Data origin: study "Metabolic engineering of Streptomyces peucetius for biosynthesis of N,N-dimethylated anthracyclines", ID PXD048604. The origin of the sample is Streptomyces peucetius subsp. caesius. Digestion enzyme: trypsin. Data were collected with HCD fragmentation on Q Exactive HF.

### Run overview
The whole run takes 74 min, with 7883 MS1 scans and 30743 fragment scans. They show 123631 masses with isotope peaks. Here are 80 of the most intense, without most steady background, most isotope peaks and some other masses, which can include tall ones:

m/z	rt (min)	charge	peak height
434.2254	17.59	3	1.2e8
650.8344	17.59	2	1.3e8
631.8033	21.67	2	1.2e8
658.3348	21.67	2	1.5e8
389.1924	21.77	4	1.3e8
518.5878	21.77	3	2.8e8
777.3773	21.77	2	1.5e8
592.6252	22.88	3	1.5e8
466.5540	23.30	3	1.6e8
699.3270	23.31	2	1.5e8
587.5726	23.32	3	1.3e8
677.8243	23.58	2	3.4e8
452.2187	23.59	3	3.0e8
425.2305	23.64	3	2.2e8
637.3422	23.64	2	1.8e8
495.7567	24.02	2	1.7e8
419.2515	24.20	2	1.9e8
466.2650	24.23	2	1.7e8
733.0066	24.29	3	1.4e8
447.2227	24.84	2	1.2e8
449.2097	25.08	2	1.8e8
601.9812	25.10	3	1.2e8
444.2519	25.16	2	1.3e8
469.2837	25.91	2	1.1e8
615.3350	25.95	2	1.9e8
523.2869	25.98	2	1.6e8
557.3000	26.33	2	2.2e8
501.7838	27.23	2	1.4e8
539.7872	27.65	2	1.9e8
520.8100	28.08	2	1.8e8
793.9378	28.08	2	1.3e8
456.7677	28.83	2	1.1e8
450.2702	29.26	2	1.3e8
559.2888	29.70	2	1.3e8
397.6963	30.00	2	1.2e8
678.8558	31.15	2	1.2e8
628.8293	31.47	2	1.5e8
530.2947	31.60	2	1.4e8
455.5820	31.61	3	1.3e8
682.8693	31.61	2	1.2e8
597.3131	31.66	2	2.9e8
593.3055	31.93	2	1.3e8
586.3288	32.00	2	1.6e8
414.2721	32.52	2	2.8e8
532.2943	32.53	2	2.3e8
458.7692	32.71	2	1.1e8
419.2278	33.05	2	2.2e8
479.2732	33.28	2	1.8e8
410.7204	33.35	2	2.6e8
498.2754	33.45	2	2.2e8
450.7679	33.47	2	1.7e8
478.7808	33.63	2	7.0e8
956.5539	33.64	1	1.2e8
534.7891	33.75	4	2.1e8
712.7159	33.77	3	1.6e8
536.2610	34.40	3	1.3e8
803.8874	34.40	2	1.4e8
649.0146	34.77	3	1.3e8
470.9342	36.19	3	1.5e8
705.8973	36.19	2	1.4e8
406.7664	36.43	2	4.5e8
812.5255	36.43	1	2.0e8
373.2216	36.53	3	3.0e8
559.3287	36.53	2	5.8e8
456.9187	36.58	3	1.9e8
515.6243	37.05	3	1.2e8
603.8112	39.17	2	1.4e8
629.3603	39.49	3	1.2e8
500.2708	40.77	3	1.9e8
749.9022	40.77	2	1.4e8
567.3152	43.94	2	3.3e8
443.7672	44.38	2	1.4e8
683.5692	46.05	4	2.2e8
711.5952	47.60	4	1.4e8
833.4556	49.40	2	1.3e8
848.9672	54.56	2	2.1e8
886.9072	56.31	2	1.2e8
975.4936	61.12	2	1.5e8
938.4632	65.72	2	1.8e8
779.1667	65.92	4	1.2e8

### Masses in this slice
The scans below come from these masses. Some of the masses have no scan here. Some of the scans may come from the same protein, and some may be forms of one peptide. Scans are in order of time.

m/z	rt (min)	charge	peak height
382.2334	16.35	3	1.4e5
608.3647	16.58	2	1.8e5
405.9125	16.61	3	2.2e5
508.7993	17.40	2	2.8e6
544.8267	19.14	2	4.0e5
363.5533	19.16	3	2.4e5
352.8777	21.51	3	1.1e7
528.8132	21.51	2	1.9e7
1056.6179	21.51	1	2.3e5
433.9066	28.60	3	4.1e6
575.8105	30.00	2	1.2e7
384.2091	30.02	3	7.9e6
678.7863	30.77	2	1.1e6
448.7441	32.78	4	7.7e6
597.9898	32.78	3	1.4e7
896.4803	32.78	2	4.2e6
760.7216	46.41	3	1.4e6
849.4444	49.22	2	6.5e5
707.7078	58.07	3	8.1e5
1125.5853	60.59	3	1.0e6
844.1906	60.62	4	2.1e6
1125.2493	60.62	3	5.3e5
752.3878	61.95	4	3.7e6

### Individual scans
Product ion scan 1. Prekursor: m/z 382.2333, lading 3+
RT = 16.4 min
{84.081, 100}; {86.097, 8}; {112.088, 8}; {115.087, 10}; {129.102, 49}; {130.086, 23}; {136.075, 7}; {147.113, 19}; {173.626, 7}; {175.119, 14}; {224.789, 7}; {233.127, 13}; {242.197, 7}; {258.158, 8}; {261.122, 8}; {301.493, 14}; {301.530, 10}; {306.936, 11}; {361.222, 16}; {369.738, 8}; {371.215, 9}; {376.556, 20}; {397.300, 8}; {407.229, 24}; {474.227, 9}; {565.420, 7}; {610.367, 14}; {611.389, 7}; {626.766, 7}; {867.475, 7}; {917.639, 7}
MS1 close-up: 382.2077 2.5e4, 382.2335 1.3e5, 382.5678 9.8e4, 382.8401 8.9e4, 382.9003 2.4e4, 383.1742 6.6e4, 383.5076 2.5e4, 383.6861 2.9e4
Peptide call: KLRKPDPYK (confidence 0.55) or something unlisted (confidence 0.45)
Source protein: Large ribosomal subunit protein uL6 (rplF, A0ABY6IA43), if the peptide is right
Fragment annotation: 84.08 = imm. K-NH3, 86.10 = imm. L/I, 112.09 = imm. R-NH3, 129.10 = y1-H2O, 130.09 = y1-NH3, 136.08 = imm. Y, 147.11 = y1, 361.22 = b6-NH3++, 369.74 = b6++, 376.56 = p-NH3+++, 407.23 = y3

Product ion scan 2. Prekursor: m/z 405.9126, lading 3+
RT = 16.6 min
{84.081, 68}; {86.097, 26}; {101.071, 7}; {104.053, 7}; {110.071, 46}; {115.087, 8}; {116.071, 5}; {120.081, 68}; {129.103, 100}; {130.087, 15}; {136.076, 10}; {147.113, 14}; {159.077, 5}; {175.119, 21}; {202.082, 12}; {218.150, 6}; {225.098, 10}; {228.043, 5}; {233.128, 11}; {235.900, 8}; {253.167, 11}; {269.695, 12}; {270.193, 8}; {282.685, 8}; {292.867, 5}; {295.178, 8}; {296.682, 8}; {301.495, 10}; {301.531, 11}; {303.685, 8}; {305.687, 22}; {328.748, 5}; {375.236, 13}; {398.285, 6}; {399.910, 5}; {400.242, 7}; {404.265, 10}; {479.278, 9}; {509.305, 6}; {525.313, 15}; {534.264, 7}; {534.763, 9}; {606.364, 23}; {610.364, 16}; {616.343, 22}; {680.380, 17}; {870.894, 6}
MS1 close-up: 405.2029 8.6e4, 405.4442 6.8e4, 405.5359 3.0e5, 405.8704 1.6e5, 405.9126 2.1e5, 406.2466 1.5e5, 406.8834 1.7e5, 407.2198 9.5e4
Peptide call: LRKPDPYKAK (confidence 0.99)
Source protein: Large ribosomal subunit protein uL6 (rplF, A0ABY6IA43)
Fragment annotation: 84.08 = imm. K-NH3, 86.10 = imm. L/I, 129.10 = y1-H2O, 130.09 = y1-NH3, 136.08 = imm. Y, 147.11 = y1, 218.15 = y2, 253.17 = b2-NH3, 270.19 = b2, 296.68 = b5-H2O++, 303.69 = y5++, 305.69 = b5++, 398.29 = b3, 399.91 = p-H2O+++, 400.24 = p-H2O+++ isotope, 509.31 = y4, 606.36 = y5, 610.36 = b5

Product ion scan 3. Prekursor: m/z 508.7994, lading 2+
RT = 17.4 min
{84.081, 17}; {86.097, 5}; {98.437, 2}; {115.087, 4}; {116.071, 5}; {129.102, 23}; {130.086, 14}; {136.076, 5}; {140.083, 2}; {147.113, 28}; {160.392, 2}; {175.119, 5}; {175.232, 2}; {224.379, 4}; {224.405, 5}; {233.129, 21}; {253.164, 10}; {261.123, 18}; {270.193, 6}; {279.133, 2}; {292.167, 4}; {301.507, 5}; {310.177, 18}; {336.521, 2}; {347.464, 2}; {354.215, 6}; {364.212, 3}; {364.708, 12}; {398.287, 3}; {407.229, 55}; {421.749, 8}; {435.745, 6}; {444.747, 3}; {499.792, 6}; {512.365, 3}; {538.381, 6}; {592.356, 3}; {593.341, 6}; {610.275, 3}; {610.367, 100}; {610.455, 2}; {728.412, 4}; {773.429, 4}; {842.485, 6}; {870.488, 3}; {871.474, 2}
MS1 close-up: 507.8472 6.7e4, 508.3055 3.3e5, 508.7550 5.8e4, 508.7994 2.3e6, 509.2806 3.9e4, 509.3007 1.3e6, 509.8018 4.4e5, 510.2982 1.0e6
Against scan 2, this peptide measures about 199.13 Da lighter. Shared peaks include scan 2's b2, b3, b5 and y1. Shifted by that mass: that scan's y4 to 310.18 (y2 here), y5 to 407.23 (y3 here).
Peptide call: LRKPDPYK (confidence 0.99)
Source protein: Large ribosomal subunit protein uL6 (rplF, A0ABY6IA43)
Fragment annotation: 84.08 = imm. K-NH3, 86.10 = imm. L/I, 129.10 = y1-H2O, 130.09 = y1-NH3, 136.08 = imm. Y, 147.11 = y1, 233.13 = PY-CO internal, 253.16 = b2-NH3, 261.12 = PY internal, 270.19 = b2, 292.17 = y2-H2O, 310.18 = y2, 354.22 = b6++, 398.29 = b3, 407.23 = y3, 435.75 = b7++, 499.79 = p-H2O++, 592.36 = b5-H2O, 593.34 = b5-NH3, 610.37 = b5, 842.49 = a7, 870.49 = b7

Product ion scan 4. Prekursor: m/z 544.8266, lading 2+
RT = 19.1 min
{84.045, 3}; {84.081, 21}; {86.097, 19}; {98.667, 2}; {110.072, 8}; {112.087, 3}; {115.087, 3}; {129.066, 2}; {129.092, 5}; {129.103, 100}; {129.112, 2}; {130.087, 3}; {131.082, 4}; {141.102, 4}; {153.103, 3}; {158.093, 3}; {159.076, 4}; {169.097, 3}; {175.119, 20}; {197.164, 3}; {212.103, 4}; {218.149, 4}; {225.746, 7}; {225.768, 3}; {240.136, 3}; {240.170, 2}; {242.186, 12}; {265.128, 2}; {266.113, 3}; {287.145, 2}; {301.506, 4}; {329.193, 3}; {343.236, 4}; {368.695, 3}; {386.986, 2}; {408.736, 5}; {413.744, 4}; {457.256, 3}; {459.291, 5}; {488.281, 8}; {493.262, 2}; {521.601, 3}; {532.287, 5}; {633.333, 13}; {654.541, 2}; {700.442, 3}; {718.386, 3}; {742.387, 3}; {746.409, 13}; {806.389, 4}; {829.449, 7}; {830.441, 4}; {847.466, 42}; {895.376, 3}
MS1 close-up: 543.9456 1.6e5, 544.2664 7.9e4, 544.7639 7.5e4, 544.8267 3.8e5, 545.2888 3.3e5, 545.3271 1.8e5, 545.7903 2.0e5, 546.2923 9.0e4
Peptide call: IKTLTQQTR (confidence 0.99)
Fragment annotation: 84.05 = imm. Q-NH3, 84.08 = imm. K-NH3, 86.10 = imm. L/I, 112.09 = imm. R-NH3, 129.11 = imm. R, 158.09 = y1-NH3, 175.12 = y1, 242.19 = b2, 343.24 = b3, 488.28 = y8++, 532.29 = y4, 633.33 = y5, 746.41 = y6, 829.45 = y7-H2O, 830.44 = y7-NH3, 847.47 = y7

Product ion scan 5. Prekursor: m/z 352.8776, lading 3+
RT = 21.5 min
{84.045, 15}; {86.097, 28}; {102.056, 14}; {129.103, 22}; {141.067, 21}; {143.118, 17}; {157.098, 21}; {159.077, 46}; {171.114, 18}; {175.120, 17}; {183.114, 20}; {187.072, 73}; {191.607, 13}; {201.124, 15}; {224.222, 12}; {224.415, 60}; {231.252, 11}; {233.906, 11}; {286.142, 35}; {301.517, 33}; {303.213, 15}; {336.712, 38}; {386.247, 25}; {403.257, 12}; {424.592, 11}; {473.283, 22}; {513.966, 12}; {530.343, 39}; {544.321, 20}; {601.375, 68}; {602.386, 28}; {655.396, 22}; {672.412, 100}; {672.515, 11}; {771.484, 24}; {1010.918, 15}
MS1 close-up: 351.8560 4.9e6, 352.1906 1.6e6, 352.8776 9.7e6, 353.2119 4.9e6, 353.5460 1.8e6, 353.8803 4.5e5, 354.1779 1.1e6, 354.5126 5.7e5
Peptide call: VGEVAANIRK (confidence 0.99)
Source protein: Large ribosomal subunit protein uL6 (rplF, A0ABY6IA43)
Fragment annotation: 84.05 = imm. E-H2O, 86.10 = imm. L/I, 102.06 = imm. E, 129.10 = a2, 143.12 = VA-CO internal, 157.10 = b2, 159.08 = GE-CO internal, 171.11 = VA internal, 187.07 = GE internal, 286.14 = b3, 303.21 = y2, 336.71 = y6++, 386.25 = y7++, 530.34 = y4, 601.38 = y5, 655.40 = y6-NH3, 672.41 = y6, 771.48 = y7

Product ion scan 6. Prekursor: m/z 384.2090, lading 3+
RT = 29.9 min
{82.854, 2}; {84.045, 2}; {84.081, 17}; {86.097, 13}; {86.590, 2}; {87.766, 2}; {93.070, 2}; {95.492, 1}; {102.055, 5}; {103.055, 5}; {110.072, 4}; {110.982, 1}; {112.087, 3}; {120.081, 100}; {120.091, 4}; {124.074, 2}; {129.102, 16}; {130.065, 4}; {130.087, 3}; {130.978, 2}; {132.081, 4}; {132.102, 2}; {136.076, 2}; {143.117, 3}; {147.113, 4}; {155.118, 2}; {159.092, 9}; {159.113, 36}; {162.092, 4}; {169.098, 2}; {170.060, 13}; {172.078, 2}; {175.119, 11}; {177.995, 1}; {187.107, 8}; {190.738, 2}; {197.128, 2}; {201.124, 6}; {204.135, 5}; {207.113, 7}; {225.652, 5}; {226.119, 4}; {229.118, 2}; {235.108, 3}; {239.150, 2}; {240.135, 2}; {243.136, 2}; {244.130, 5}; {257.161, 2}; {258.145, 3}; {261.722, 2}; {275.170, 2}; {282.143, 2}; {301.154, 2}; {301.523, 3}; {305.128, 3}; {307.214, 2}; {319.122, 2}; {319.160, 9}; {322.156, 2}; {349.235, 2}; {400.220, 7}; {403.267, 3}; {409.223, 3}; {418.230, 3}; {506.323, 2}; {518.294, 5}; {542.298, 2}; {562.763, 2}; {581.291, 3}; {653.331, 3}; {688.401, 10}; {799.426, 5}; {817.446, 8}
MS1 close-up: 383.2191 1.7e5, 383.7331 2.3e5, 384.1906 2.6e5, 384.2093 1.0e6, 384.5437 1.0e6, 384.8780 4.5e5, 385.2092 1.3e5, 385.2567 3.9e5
Peptide call: FSVEGIDKQK (confidence 0.99)
Source protein: Large ribosomal subunit protein uL6 (rplF, A0ABY6IA43)
Fragment annotation: 84.05 = imm. E-H2O, 84.08 = imm. K-NH3, 86.10 = imm. L/I, 102.06 = imm. E, 120.08 = imm. F, 129.10 = y1-H2O, 130.09 = y1-NH3, 147.11 = y1, 159.11 = SV-CO internal, 169.10 = SV-H2O internal, 187.11 = SV internal, 201.12 = VE-CO internal, 207.11 = a2, 229.12 = VE internal, 235.11 = b2, 244.13 = DK internal, 257.16 = y2-H2O, 258.15 = y2-NH3, 275.17 = y2, 400.22 = y7-H2O++, 403.27 = y3, 409.22 = y7++, 518.29 = y4, 688.40 = y6, 799.43 = y7-H2O, 817.45 = y7

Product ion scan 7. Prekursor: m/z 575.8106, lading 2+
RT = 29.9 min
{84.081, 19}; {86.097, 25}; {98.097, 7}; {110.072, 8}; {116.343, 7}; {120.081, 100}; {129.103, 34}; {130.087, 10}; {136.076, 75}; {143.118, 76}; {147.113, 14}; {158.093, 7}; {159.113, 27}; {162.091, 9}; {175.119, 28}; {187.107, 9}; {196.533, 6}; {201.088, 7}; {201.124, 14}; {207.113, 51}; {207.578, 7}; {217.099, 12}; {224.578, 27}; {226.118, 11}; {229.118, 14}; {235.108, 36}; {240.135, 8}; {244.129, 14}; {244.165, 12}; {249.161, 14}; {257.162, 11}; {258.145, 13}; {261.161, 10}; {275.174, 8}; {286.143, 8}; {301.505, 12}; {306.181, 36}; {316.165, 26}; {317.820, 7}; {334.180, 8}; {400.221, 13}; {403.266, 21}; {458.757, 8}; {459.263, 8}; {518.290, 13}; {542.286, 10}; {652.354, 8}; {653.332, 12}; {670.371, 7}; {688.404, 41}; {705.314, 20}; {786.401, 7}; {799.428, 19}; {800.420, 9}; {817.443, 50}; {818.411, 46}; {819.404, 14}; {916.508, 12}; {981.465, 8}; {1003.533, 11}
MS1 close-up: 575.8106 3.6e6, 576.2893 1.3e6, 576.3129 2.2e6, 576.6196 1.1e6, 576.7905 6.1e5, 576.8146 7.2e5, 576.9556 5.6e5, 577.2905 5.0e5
The same neutral mass as scan 6, at another charge and at about the same time. Shared peaks include scan 6's b2, y1, y2, y3, y4, y6 and y7.
Peptide call: FSVEGIDKQK (confidence 0.99)
Source protein: Large ribosomal subunit protein uL6 (rplF, A0ABY6IA43)
Fragment annotation: 84.08 = imm. K-NH3, 86.10 = imm. L/I, 120.08 = imm. F, 129.10 = y1-H2O, 130.09 = y1-NH3, 147.11 = y1, 159.11 = SV-CO internal, 187.11 = SV internal, 201.12 = VE-CO internal, 207.11 = a2, 217.10 = b2-H2O, 229.12 = VE internal, 235.11 = b2, 244.13 = DK internal, 257.16 = y2-H2O, 258.15 = y2-NH3, 275.17 = y2, 306.18 = a3, 316.17 = b3-H2O, 334.18 = b3, 400.22 = y7-H2O++, 403.27 = y3, 458.76 = y8++, 518.29 = y4, 688.40 = y6, 799.43 = y7-H2O, 800.42 = y7-NH3, 817.44 = y7, 916.51 = y8, 1003.53 = y9

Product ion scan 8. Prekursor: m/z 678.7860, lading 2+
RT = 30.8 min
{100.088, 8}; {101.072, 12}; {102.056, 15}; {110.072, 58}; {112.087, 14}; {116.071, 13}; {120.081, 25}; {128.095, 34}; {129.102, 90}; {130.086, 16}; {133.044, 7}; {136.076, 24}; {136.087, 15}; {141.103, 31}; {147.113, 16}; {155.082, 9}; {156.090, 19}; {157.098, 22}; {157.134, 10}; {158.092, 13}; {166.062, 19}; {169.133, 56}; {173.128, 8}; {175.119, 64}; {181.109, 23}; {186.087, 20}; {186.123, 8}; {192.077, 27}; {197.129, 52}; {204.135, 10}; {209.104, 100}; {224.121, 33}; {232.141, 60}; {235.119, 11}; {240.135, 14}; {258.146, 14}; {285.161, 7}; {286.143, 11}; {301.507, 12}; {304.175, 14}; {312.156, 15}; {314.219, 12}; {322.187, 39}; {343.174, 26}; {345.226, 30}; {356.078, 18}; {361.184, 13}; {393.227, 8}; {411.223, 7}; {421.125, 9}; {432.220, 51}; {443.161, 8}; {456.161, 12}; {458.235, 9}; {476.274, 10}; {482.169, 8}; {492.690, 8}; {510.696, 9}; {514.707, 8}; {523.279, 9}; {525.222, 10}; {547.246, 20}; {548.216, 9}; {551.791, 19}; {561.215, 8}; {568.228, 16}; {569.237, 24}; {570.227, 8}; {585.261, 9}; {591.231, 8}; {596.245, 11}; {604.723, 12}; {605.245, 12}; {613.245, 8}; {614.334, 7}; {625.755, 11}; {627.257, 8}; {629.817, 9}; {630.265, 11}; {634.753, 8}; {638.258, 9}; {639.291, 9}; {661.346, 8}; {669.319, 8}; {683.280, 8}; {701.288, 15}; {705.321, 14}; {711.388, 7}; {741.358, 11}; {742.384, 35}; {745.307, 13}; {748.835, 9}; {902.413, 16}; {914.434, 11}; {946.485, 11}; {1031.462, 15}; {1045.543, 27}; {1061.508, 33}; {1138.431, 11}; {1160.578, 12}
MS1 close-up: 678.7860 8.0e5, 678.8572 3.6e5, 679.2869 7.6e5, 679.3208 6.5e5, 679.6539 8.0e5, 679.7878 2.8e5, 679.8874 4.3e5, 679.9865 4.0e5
Peptide call: not identified
Some peaks fit a peptide that may have been co-isolated: VPVDANEGVSIEK (2+), giving 147.11 = y1, 197.13 = b2, 411.22 = b4, 476.27 = y4, 946.49 = y9, 1061.51 = y10, 1160.58 = y11

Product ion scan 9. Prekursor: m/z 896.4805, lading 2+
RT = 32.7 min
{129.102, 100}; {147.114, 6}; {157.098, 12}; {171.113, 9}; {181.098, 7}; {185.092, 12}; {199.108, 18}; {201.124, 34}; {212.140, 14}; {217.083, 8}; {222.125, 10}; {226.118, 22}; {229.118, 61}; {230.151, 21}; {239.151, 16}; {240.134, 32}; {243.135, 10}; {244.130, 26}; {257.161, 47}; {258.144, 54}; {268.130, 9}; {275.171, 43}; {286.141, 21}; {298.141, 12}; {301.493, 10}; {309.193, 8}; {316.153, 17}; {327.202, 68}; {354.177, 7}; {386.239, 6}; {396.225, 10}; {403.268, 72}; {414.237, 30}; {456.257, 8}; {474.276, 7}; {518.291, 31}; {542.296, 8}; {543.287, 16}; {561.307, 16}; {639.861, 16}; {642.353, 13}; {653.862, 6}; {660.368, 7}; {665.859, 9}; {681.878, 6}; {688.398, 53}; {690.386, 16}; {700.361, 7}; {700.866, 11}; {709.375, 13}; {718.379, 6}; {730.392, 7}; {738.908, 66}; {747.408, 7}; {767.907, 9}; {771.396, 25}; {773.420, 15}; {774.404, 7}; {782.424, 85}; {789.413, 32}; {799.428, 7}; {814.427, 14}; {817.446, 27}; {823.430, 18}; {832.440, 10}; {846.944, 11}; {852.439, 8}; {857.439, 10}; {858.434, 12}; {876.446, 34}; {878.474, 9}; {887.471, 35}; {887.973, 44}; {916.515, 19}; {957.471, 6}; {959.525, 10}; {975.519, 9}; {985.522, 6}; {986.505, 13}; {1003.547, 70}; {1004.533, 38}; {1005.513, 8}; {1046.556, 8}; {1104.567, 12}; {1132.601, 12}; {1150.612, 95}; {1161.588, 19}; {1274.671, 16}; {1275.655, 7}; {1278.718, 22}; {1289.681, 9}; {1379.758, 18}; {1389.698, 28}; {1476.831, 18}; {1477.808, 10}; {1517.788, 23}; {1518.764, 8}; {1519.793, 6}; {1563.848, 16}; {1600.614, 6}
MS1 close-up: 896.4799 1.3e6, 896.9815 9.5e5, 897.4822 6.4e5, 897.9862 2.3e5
Against scan 7, the neutral mass is about 641.34 Da heavier. Shared peaks include that scan's y1, y2, y3, y4, y6, y7, y8 and y9. Moved by the same mass: scan 7's b2 to 876.45 (b8 here), b3 to 975.52 (b9 here).
Peptide call: VESPTKFSVEGIDKQK (confidence 0.99)
Source protein: Large ribosomal subunit protein uL6 (rplF, A0ABY6IA43)
Fragment annotation: 129.10 = y1-H2O, 147.11 = y1, 157.10 = SP-CO internal, 171.11 = GI internal, 181.10 = PT-H2O internal, 185.09 = SP internal, 199.11 = PT internal, 201.12 = a2, 212.14 = TK-H2O internal, 217.08 = ES internal, 229.12 = b2, 230.15 = TK internal, 244.13 = DK internal, 257.16 = y2-H2O, 258.14 = y2-NH3, 268.13 = SPT-H2O internal, 275.17 = y2, 286.14 = SPT internal, 298.14 = b3-H2O, 309.19 = PTK-H2O internal, 316.15 = b3, 327.20 = PTK internal, 386.24 = y3-NH3, 403.27 = y3, 414.24 = SPTK internal, 474.28 = PTKF internal, 518.29 = y4, 561.31 = PTKFS internal, 639.86 = y11++, 642.35 = b6, 681.88 = y12-NH3++, 688.40 = y6, 690.39 = y12++, 730.39 = y13-NH3++, 738.91 = y13++, 771.40 = b7-H2O, 773.42 = y14-H2O++, 782.42 = y14++, 789.41 = b7, 799.43 = y7-H2O, 814.43 = b15-H2O++, 817.45 = y7, 823.43 = b15++, 846.94 = y15++, 858.43 = b8-H2O, 876.45 = b8, 887.47 = p-H2O++, 887.97 = p-NH3++, 916.52 = y8, 975.52 = b9, 985.52 = y9-H2O, 986.51 = y9-NH3, 1003.55 = y9, 1104.57 = b10, 1132.60 = y10-H2O, 1150.61 = y10, 1161.59 = b11, 1274.67 = b12, 1278.72 = y11, 1379.76 = y12, 1389.70 = b13, 1476.83 = y13, 1517.79 = b14, 1563.85 = y14

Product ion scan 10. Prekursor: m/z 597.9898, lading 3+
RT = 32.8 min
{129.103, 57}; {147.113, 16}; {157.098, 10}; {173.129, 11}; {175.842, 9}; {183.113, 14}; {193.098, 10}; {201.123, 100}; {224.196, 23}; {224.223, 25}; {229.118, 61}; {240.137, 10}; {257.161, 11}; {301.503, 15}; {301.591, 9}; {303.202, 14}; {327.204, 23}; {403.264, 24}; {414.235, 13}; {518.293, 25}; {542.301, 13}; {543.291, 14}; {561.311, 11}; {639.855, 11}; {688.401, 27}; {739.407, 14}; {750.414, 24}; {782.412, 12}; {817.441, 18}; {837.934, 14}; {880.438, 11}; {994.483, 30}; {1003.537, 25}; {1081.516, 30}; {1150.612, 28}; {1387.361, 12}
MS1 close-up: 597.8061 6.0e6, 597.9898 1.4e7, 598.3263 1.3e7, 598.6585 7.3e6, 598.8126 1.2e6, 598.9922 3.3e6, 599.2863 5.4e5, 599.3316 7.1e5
The same neutral mass as scan 9, in a different charge state and at about the same time. Recurring here: that scan's y1, y3, y4, y6, y7, y9, y10 and y11++.
Peptide call: VESPTKFSVEGIDKQK (confidence 0.99)
Source protein: Large ribosomal subunit protein uL6 (rplF, A0ABY6IA43)
Fragment annotation: 129.10 = y1-H2O, 147.11 = y1, 201.12 = a2, 229.12 = b2, 257.16 = y2-H2O, 327.20 = PTK internal, 403.26 = y3, 414.24 = SPTK internal, 518.29 = y4, 639.86 = y11++, 688.40 = y6, 817.44 = y7, 837.93 = y15-H2O++, 1003.54 = y9, 1150.61 = y10

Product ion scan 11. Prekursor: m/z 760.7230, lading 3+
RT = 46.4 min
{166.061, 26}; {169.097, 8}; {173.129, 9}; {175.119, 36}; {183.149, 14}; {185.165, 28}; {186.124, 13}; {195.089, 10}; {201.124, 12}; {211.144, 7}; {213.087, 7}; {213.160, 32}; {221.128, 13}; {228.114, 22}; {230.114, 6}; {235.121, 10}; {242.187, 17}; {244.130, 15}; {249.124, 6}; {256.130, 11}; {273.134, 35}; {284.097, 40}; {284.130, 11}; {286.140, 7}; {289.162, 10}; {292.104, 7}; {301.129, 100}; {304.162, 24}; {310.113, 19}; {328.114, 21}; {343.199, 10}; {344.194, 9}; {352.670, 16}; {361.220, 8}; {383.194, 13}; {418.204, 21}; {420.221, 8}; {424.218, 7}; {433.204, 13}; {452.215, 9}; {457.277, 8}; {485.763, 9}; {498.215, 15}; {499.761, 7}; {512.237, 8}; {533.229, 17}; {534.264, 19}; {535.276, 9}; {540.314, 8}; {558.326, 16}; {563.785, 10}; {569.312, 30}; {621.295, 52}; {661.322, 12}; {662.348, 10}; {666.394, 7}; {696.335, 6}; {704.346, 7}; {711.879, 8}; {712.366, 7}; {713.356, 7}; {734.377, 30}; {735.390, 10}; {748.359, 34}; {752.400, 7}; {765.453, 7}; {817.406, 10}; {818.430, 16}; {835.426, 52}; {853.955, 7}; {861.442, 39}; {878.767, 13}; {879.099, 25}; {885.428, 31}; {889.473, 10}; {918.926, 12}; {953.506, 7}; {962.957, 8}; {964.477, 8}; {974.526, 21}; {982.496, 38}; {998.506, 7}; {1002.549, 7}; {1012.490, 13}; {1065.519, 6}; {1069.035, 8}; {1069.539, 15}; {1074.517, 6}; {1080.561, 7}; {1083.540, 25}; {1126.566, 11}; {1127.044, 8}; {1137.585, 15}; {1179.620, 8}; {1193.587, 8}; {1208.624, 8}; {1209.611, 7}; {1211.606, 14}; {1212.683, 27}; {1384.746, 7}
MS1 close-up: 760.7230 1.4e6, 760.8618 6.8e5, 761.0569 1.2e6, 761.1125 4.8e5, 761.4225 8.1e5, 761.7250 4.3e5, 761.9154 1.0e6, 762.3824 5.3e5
Peptide call: ANKITPDELSGATFTISNTGSR (confidence 0.90)
Fragment annotation: 175.12 = y1, 230.11 = GAT internal, 420.22 = y4, 457.28 = NKIT internal, 534.26 = y5, 535.28 = b10++, 563.79 = b11++, 621.30 = y6, 734.38 = y7, 817.41 = y8-H2O, 835.43 = y8, 918.93 = y18-NH3++, 964.48 = y9-H2O, 982.50 = y9, 1065.52 = y10-H2O, 1069.54 = b10, 1083.54 = y10, 1126.57 = b11, 1179.62 = b12-H2O, 1193.59 = y12-H2O, 1211.61 = y12

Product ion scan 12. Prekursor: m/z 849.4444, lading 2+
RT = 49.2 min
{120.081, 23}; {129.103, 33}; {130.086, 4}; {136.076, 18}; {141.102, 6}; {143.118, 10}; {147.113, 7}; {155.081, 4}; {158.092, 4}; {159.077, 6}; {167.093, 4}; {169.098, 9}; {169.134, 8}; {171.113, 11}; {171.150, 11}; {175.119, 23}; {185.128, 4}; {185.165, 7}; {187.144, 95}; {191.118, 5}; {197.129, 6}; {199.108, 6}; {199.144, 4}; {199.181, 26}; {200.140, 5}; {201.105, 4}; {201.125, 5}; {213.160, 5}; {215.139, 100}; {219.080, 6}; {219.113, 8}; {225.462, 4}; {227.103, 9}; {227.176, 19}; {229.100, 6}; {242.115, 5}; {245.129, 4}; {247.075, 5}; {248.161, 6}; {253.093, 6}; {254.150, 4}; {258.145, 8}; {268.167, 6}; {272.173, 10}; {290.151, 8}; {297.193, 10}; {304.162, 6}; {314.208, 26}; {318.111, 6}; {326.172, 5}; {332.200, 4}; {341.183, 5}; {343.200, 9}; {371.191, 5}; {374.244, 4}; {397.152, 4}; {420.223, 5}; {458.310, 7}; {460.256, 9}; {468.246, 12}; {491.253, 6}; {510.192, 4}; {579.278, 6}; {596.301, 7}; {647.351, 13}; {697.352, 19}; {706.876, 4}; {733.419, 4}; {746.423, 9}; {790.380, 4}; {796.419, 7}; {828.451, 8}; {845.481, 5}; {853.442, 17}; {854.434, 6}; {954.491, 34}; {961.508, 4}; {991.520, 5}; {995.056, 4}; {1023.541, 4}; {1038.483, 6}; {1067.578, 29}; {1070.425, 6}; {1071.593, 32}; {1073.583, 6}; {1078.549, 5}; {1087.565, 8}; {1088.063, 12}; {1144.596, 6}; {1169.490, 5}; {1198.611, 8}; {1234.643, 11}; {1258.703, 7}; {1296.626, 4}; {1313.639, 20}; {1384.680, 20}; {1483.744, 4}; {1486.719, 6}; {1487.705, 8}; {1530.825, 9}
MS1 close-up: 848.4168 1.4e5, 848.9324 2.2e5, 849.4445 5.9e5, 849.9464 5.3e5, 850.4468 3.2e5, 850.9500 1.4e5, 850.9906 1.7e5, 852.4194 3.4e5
Peptide call: TLVAN[Deamidated]MITGVTQGYTK (confidence 0.99)
Source protein: Large ribosomal subunit protein uL6 (rplF, A0ABY6IA43)
Fragment annotation: 129.10 = y1-H2O, 130.09 = y1-NH3, 136.08 = imm. Y, 143.12 = VA-CO internal, 147.11 = y1, 159.08 = TG internal, 171.11 = VA internal, 185.17 = LV-CO internal, 187.14 = a2, 197.13 = b2-H2O, 201.13 = VT internal, 213.16 = LV internal, 215.14 = b2, 219.08 = N[Deamidated]M-CO internal, 247.08 = N[Deamidated]M internal, 248.16 = y2, 258.15 = TGV internal, 314.21 = b3, 318.11 = AN[Deamidated]M internal, 468.25 = y4, 579.28 = y5-NH3, 596.30 = y5, 697.35 = y6, 796.42 = y7, 853.44 = y8, 954.49 = y9, 1067.58 = y10, 1198.61 = y11, 1296.63 = y12-NH3, 1313.64 = y12, 1384.68 = y13, 1483.74 = y14

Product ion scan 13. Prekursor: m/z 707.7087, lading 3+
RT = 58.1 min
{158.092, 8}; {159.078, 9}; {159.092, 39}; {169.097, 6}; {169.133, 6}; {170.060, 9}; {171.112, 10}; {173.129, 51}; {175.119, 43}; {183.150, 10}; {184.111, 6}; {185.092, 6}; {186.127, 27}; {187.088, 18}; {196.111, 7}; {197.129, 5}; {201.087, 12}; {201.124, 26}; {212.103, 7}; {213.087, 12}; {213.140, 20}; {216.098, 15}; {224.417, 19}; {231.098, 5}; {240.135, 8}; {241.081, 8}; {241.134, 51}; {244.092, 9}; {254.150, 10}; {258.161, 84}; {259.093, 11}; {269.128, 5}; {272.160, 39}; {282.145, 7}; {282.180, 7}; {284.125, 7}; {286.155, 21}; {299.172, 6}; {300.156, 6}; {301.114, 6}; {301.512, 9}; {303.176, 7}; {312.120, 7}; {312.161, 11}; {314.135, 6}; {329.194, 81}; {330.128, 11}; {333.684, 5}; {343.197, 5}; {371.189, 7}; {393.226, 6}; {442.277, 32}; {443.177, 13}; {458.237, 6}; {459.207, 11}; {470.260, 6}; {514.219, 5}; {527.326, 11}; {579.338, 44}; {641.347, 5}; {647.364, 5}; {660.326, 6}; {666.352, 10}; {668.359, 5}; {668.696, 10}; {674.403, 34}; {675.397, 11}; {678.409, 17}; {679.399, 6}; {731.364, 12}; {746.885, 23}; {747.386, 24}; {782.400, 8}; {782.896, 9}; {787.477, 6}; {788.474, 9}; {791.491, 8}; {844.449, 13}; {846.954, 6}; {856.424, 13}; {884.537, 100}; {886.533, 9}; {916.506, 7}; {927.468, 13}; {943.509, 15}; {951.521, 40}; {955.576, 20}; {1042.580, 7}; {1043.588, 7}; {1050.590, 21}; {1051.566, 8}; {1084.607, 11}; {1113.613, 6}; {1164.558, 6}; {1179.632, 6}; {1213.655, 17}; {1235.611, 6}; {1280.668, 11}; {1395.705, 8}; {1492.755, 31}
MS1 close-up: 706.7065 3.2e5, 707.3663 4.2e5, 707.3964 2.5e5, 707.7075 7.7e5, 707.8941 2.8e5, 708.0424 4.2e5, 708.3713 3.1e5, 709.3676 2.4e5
Peptide call: WVTGLAPDTEVC[Carbamidomethyl]LVHLPGR selected as M+1 (confidence 0.90)
Fragment annotation: 158.09 = y1-NH3, 159.09 = imm. W, 175.12 = y1, 254.15 = TGL-H2O internal, 258.16 = a2, 272.16 = TGL internal, 282.18 = LAP internal, 284.13 = APD internal, 286.16 = b2, 314.14 = PDT internal, 329.19 = y3, 343.20 = TGLA internal, 442.28 = y4, 443.18 = PDTE internal, 579.34 = y5, 678.41 = y6, 746.89 = y13++, 747.39 = y13++ isotope, 782.40 = y14++, 782.90 = y14++ isotope, 791.49 = y7, 951.52 = y8, 1050.59 = y9, 1179.63 = y10, 1395.71 = y12, 1492.76 = y13
Likely co-fragmented peptide: TVEEAPLPALFAR (2+), giving 201.12 = b2, 393.23 = y3, 459.21 = b4, 674.40 = y6, 884.54 = y8, 955.58 = y9, 1213.66 = y11

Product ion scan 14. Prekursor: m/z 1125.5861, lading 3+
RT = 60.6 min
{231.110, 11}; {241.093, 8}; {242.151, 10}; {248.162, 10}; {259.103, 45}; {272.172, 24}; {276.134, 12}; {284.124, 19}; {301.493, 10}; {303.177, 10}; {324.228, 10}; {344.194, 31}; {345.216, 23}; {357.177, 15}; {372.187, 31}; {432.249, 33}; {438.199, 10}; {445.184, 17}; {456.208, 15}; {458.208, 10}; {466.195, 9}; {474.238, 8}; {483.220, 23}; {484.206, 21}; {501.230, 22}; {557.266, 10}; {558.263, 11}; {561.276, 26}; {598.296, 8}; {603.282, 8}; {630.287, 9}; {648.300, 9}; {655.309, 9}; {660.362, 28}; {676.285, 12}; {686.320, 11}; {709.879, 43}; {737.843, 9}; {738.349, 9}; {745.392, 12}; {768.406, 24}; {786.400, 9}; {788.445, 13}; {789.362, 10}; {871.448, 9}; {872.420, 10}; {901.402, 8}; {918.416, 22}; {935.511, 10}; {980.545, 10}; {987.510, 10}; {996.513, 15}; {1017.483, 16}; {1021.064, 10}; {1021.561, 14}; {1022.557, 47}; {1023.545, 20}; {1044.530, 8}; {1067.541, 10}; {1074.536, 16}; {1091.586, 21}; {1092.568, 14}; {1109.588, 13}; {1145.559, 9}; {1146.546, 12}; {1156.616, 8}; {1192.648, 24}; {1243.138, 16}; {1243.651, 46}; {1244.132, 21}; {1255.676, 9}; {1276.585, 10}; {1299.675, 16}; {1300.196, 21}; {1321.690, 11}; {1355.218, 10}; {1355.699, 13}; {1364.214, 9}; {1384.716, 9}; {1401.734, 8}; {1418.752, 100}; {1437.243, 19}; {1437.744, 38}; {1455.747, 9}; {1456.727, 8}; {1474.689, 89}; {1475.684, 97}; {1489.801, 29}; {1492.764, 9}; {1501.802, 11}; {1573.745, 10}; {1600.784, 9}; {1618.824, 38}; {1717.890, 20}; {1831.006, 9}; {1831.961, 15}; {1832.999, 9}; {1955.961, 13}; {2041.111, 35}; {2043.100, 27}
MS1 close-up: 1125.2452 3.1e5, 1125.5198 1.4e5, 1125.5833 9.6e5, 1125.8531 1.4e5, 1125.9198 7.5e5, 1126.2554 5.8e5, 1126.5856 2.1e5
Peptide call: GSNLEFQLGYSHPILVEAPEGISFKVESPTK selected as M+1 (confidence 0.95)
Source protein: Large ribosomal subunit protein uL6 (rplF, A0ABY6IA43)
Fragment annotation: 231.11 = a3, 241.09 = b3-H2O, 242.15 = QL internal, 248.16 = y2, 259.10 = b3, 276.13 = FQ internal, 284.12 = PEG internal, 324.23 = PIL internal, 344.19 = a4, 345.22 = y3, 357.18 = NLE internal, 372.19 = b4, 432.25 = y4, 445.18 = GYSH internal, 483.22 = b5-H2O, 484.21 = b5-NH3, 501.23 = b5, 630.29 = b6-H2O, 648.30 = b6, 660.36 = y6, 709.88 = y13++, 745.39 = y14++, 788.45 = y7, 871.45 = b8-H2O, 872.42 = b8-NH3, 935.51 = y8, 1021.06 = y19++, 1021.56 = y19++ isotope, 1022.56 = y9, 1192.65 = y11, 1243.14 = y23++, 1299.68 = y24++, 1321.69 = y12, 1355.22 = y25-NH3++, 1401.73 = y13-NH3, 1418.75 = y13, 1437.24 = y26++, 1437.74 = y26++ isotope, 1489.80 = y14, 1492.76 = y27-H2O++, 1501.80 = y27++, 1618.82 = y15, 1717.89 = y16, 1831.01 = y17, 1955.96 = b18, 2041.11 = y19

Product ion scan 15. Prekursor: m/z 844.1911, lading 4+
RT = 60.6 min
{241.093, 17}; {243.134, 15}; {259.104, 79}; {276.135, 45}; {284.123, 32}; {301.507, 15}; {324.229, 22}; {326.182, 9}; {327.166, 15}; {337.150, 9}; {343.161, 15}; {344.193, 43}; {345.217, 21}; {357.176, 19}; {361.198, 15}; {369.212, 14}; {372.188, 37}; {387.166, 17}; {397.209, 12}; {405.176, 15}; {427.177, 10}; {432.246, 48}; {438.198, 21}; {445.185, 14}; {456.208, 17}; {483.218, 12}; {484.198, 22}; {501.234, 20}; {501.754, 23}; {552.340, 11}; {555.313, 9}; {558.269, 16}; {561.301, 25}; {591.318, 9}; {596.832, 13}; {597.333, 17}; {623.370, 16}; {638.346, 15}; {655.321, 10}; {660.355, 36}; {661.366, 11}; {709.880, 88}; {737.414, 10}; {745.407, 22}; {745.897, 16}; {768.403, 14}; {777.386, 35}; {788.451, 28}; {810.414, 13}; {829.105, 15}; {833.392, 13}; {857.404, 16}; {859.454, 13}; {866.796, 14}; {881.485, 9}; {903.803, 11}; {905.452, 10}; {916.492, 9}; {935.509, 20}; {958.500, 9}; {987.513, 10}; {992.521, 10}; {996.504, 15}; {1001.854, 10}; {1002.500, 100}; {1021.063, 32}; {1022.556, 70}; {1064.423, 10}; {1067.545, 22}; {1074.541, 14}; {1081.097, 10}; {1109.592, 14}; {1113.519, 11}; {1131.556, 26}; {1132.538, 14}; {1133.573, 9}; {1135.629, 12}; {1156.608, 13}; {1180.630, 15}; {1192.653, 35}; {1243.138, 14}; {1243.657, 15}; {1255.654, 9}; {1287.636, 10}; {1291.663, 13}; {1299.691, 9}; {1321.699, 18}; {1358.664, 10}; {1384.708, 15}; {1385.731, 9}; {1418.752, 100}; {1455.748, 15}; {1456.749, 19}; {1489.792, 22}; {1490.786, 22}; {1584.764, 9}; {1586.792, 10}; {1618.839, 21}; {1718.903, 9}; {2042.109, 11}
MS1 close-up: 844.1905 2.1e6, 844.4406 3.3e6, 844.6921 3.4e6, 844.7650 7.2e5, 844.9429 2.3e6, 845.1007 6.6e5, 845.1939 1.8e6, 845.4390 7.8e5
Peptide call: GSNLEFQLGYSHPILVEAPEGISFKVESPTK (confidence 0.99)
Source protein: Large ribosomal subunit protein uL6 (rplF, A0ABY6IA43)
Fragment annotation: 241.09 = b3-H2O, 243.13 = LE internal, 259.10 = b3, 276.14 = FQ internal, 284.12 = PEG internal, 324.23 = PIL internal, 344.19 = a4, 345.22 = y3, 357.18 = NLE internal, 372.19 = b4, 387.17 = EFQ-H2O internal, 397.21 = VEAP internal, 405.18 = EFQ internal, 432.25 = y4, 445.19 = GYSH internal, 483.22 = b5-H2O, 484.20 = b5-NH3, 501.23 = b5, 552.34 = PILVE internal, 596.83 = y11++, 597.33 = y11++ isotope, 660.36 = y6, 661.37 = y12++, 709.88 = y13++, 745.41 = y14++, 788.45 = y7, 829.11 = y23+++, 859.45 = y16++, 866.80 = y24+++, 905.45 = b25+++, 935.51 = y8, 958.50 = y26+++, 1021.06 = y19++, 1022.56 = y9, 1081.10 = y20-NH3++, 1135.63 = y10, 1192.65 = y11, 1243.14 = y23++, 1299.69 = y24++, 1321.70 = y12, 1418.75 = y13, 1489.79 = y14, 1490.79 = y14 isotope, 1618.84 = y15

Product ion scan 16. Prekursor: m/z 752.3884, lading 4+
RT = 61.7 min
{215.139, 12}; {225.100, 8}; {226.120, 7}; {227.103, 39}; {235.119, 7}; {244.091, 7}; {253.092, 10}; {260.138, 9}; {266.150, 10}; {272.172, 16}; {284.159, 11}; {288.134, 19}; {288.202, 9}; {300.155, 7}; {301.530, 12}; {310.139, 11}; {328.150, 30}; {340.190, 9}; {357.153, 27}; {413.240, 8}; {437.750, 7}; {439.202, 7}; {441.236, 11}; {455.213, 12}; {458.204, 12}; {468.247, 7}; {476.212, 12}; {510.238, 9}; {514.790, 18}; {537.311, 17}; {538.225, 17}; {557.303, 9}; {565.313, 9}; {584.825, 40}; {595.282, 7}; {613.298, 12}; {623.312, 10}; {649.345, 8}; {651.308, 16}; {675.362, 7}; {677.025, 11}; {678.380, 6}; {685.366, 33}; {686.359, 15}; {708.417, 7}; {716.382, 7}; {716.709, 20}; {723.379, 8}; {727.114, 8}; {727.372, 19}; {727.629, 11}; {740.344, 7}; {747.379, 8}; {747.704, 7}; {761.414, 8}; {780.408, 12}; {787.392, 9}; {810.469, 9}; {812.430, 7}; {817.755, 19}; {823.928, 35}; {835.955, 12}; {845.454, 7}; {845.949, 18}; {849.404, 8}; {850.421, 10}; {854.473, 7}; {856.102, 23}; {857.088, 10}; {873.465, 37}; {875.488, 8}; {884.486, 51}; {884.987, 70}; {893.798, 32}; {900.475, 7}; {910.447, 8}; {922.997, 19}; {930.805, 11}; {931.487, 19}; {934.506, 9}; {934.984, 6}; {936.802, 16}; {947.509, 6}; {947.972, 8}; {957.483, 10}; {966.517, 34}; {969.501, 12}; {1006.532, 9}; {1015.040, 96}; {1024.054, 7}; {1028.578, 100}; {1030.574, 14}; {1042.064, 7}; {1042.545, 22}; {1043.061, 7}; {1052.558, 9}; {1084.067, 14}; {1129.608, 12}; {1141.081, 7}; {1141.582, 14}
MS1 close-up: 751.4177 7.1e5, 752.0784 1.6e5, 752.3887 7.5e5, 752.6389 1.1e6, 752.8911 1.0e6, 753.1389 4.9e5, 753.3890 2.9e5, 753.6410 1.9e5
Peptide call: TPEIDGIDHPSVVSYLDVLRDGAPVGER (confidence 0.99)
Fragment annotation: 226.12 = GAP internal, 244.09 = DGA internal, 266.15 = PSV-H2O internal, 284.16 = PSV internal, 300.16 = a3, 310.14 = b3-H2O, 328.15 = b3, 413.24 = a4, 441.24 = b4, 455.21 = PEID internal, 557.30 = y5, 584.83 = y11++, 595.28 = b6-H2O, 677.03 = y19+++, 685.37 = y7, 780.41 = y14++, 817.76 = y23+++, 823.93 = y15++, 856.10 = y24+++, 873.47 = y16++, 893.80 = y25+++, 923.00 = y17++, 936.80 = y26+++, 966.52 = y18++, 1006.53 = y19-NH3++, 1015.04 = y19++, 1052.56 = y10-NH3, 1141.08 = y21++, 1141.58 = y21++ isotope

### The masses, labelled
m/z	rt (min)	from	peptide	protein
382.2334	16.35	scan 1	KLRKPDPYK (uncertain)	rplF, if the peptide is right
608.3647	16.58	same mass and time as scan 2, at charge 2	LRKPDPYKAK	rplF
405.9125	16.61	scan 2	LRKPDPYKAK	rplF
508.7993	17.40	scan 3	LRKPDPYK	rplF
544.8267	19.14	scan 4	IKTLTQQTR	-
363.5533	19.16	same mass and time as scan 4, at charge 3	IKTLTQQTR	-
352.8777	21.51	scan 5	VGEVAANIRK	rplF
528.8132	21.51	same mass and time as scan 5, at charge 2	VGEVAANIRK	rplF
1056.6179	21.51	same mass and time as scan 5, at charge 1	VGEVAANIRK	rplF
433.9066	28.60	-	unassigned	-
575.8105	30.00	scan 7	FSVEGIDKQK	rplF
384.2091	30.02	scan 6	FSVEGIDKQK	rplF
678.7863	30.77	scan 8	unassigned	-
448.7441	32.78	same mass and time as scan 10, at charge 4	VESPTKFSVEGIDKQK	rplF
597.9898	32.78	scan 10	VESPTKFSVEGIDKQK	rplF
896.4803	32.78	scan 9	VESPTKFSVEGIDKQK	rplF
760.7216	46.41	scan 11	ANKITPDELSGATFTISNTGSR	-
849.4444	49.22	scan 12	TLVAN[Deamidated]MITGVTQGYTK	rplF
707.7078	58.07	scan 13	WVTGLAPDTEVC[Carbamidomethyl]LVHLPGR selected as M+1	-
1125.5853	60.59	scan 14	GSNLEFQLGYSHPILVEAPEGISFKVESPTK selected as M+1	rplF
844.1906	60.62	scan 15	GSNLEFQLGYSHPILVEAPEGISFKVESPTK	rplF
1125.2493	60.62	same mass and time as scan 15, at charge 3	GSNLEFQLGYSHPILVEAPEGISFKVESPTK	rplF
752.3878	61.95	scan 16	TPEIDGIDHPSVVSYLDVLRDGAPVGER	-

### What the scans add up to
- Scans 2, 3, 5, 6, 7, 9, 10, 12, 14 and 15: 7 peptides of Large ribosomal subunit protein uL6 (rplF, A0ABY6IA43). These scans cover residues 71-86 and 101-161 of its 179 residues. Scan 1 may belong here too.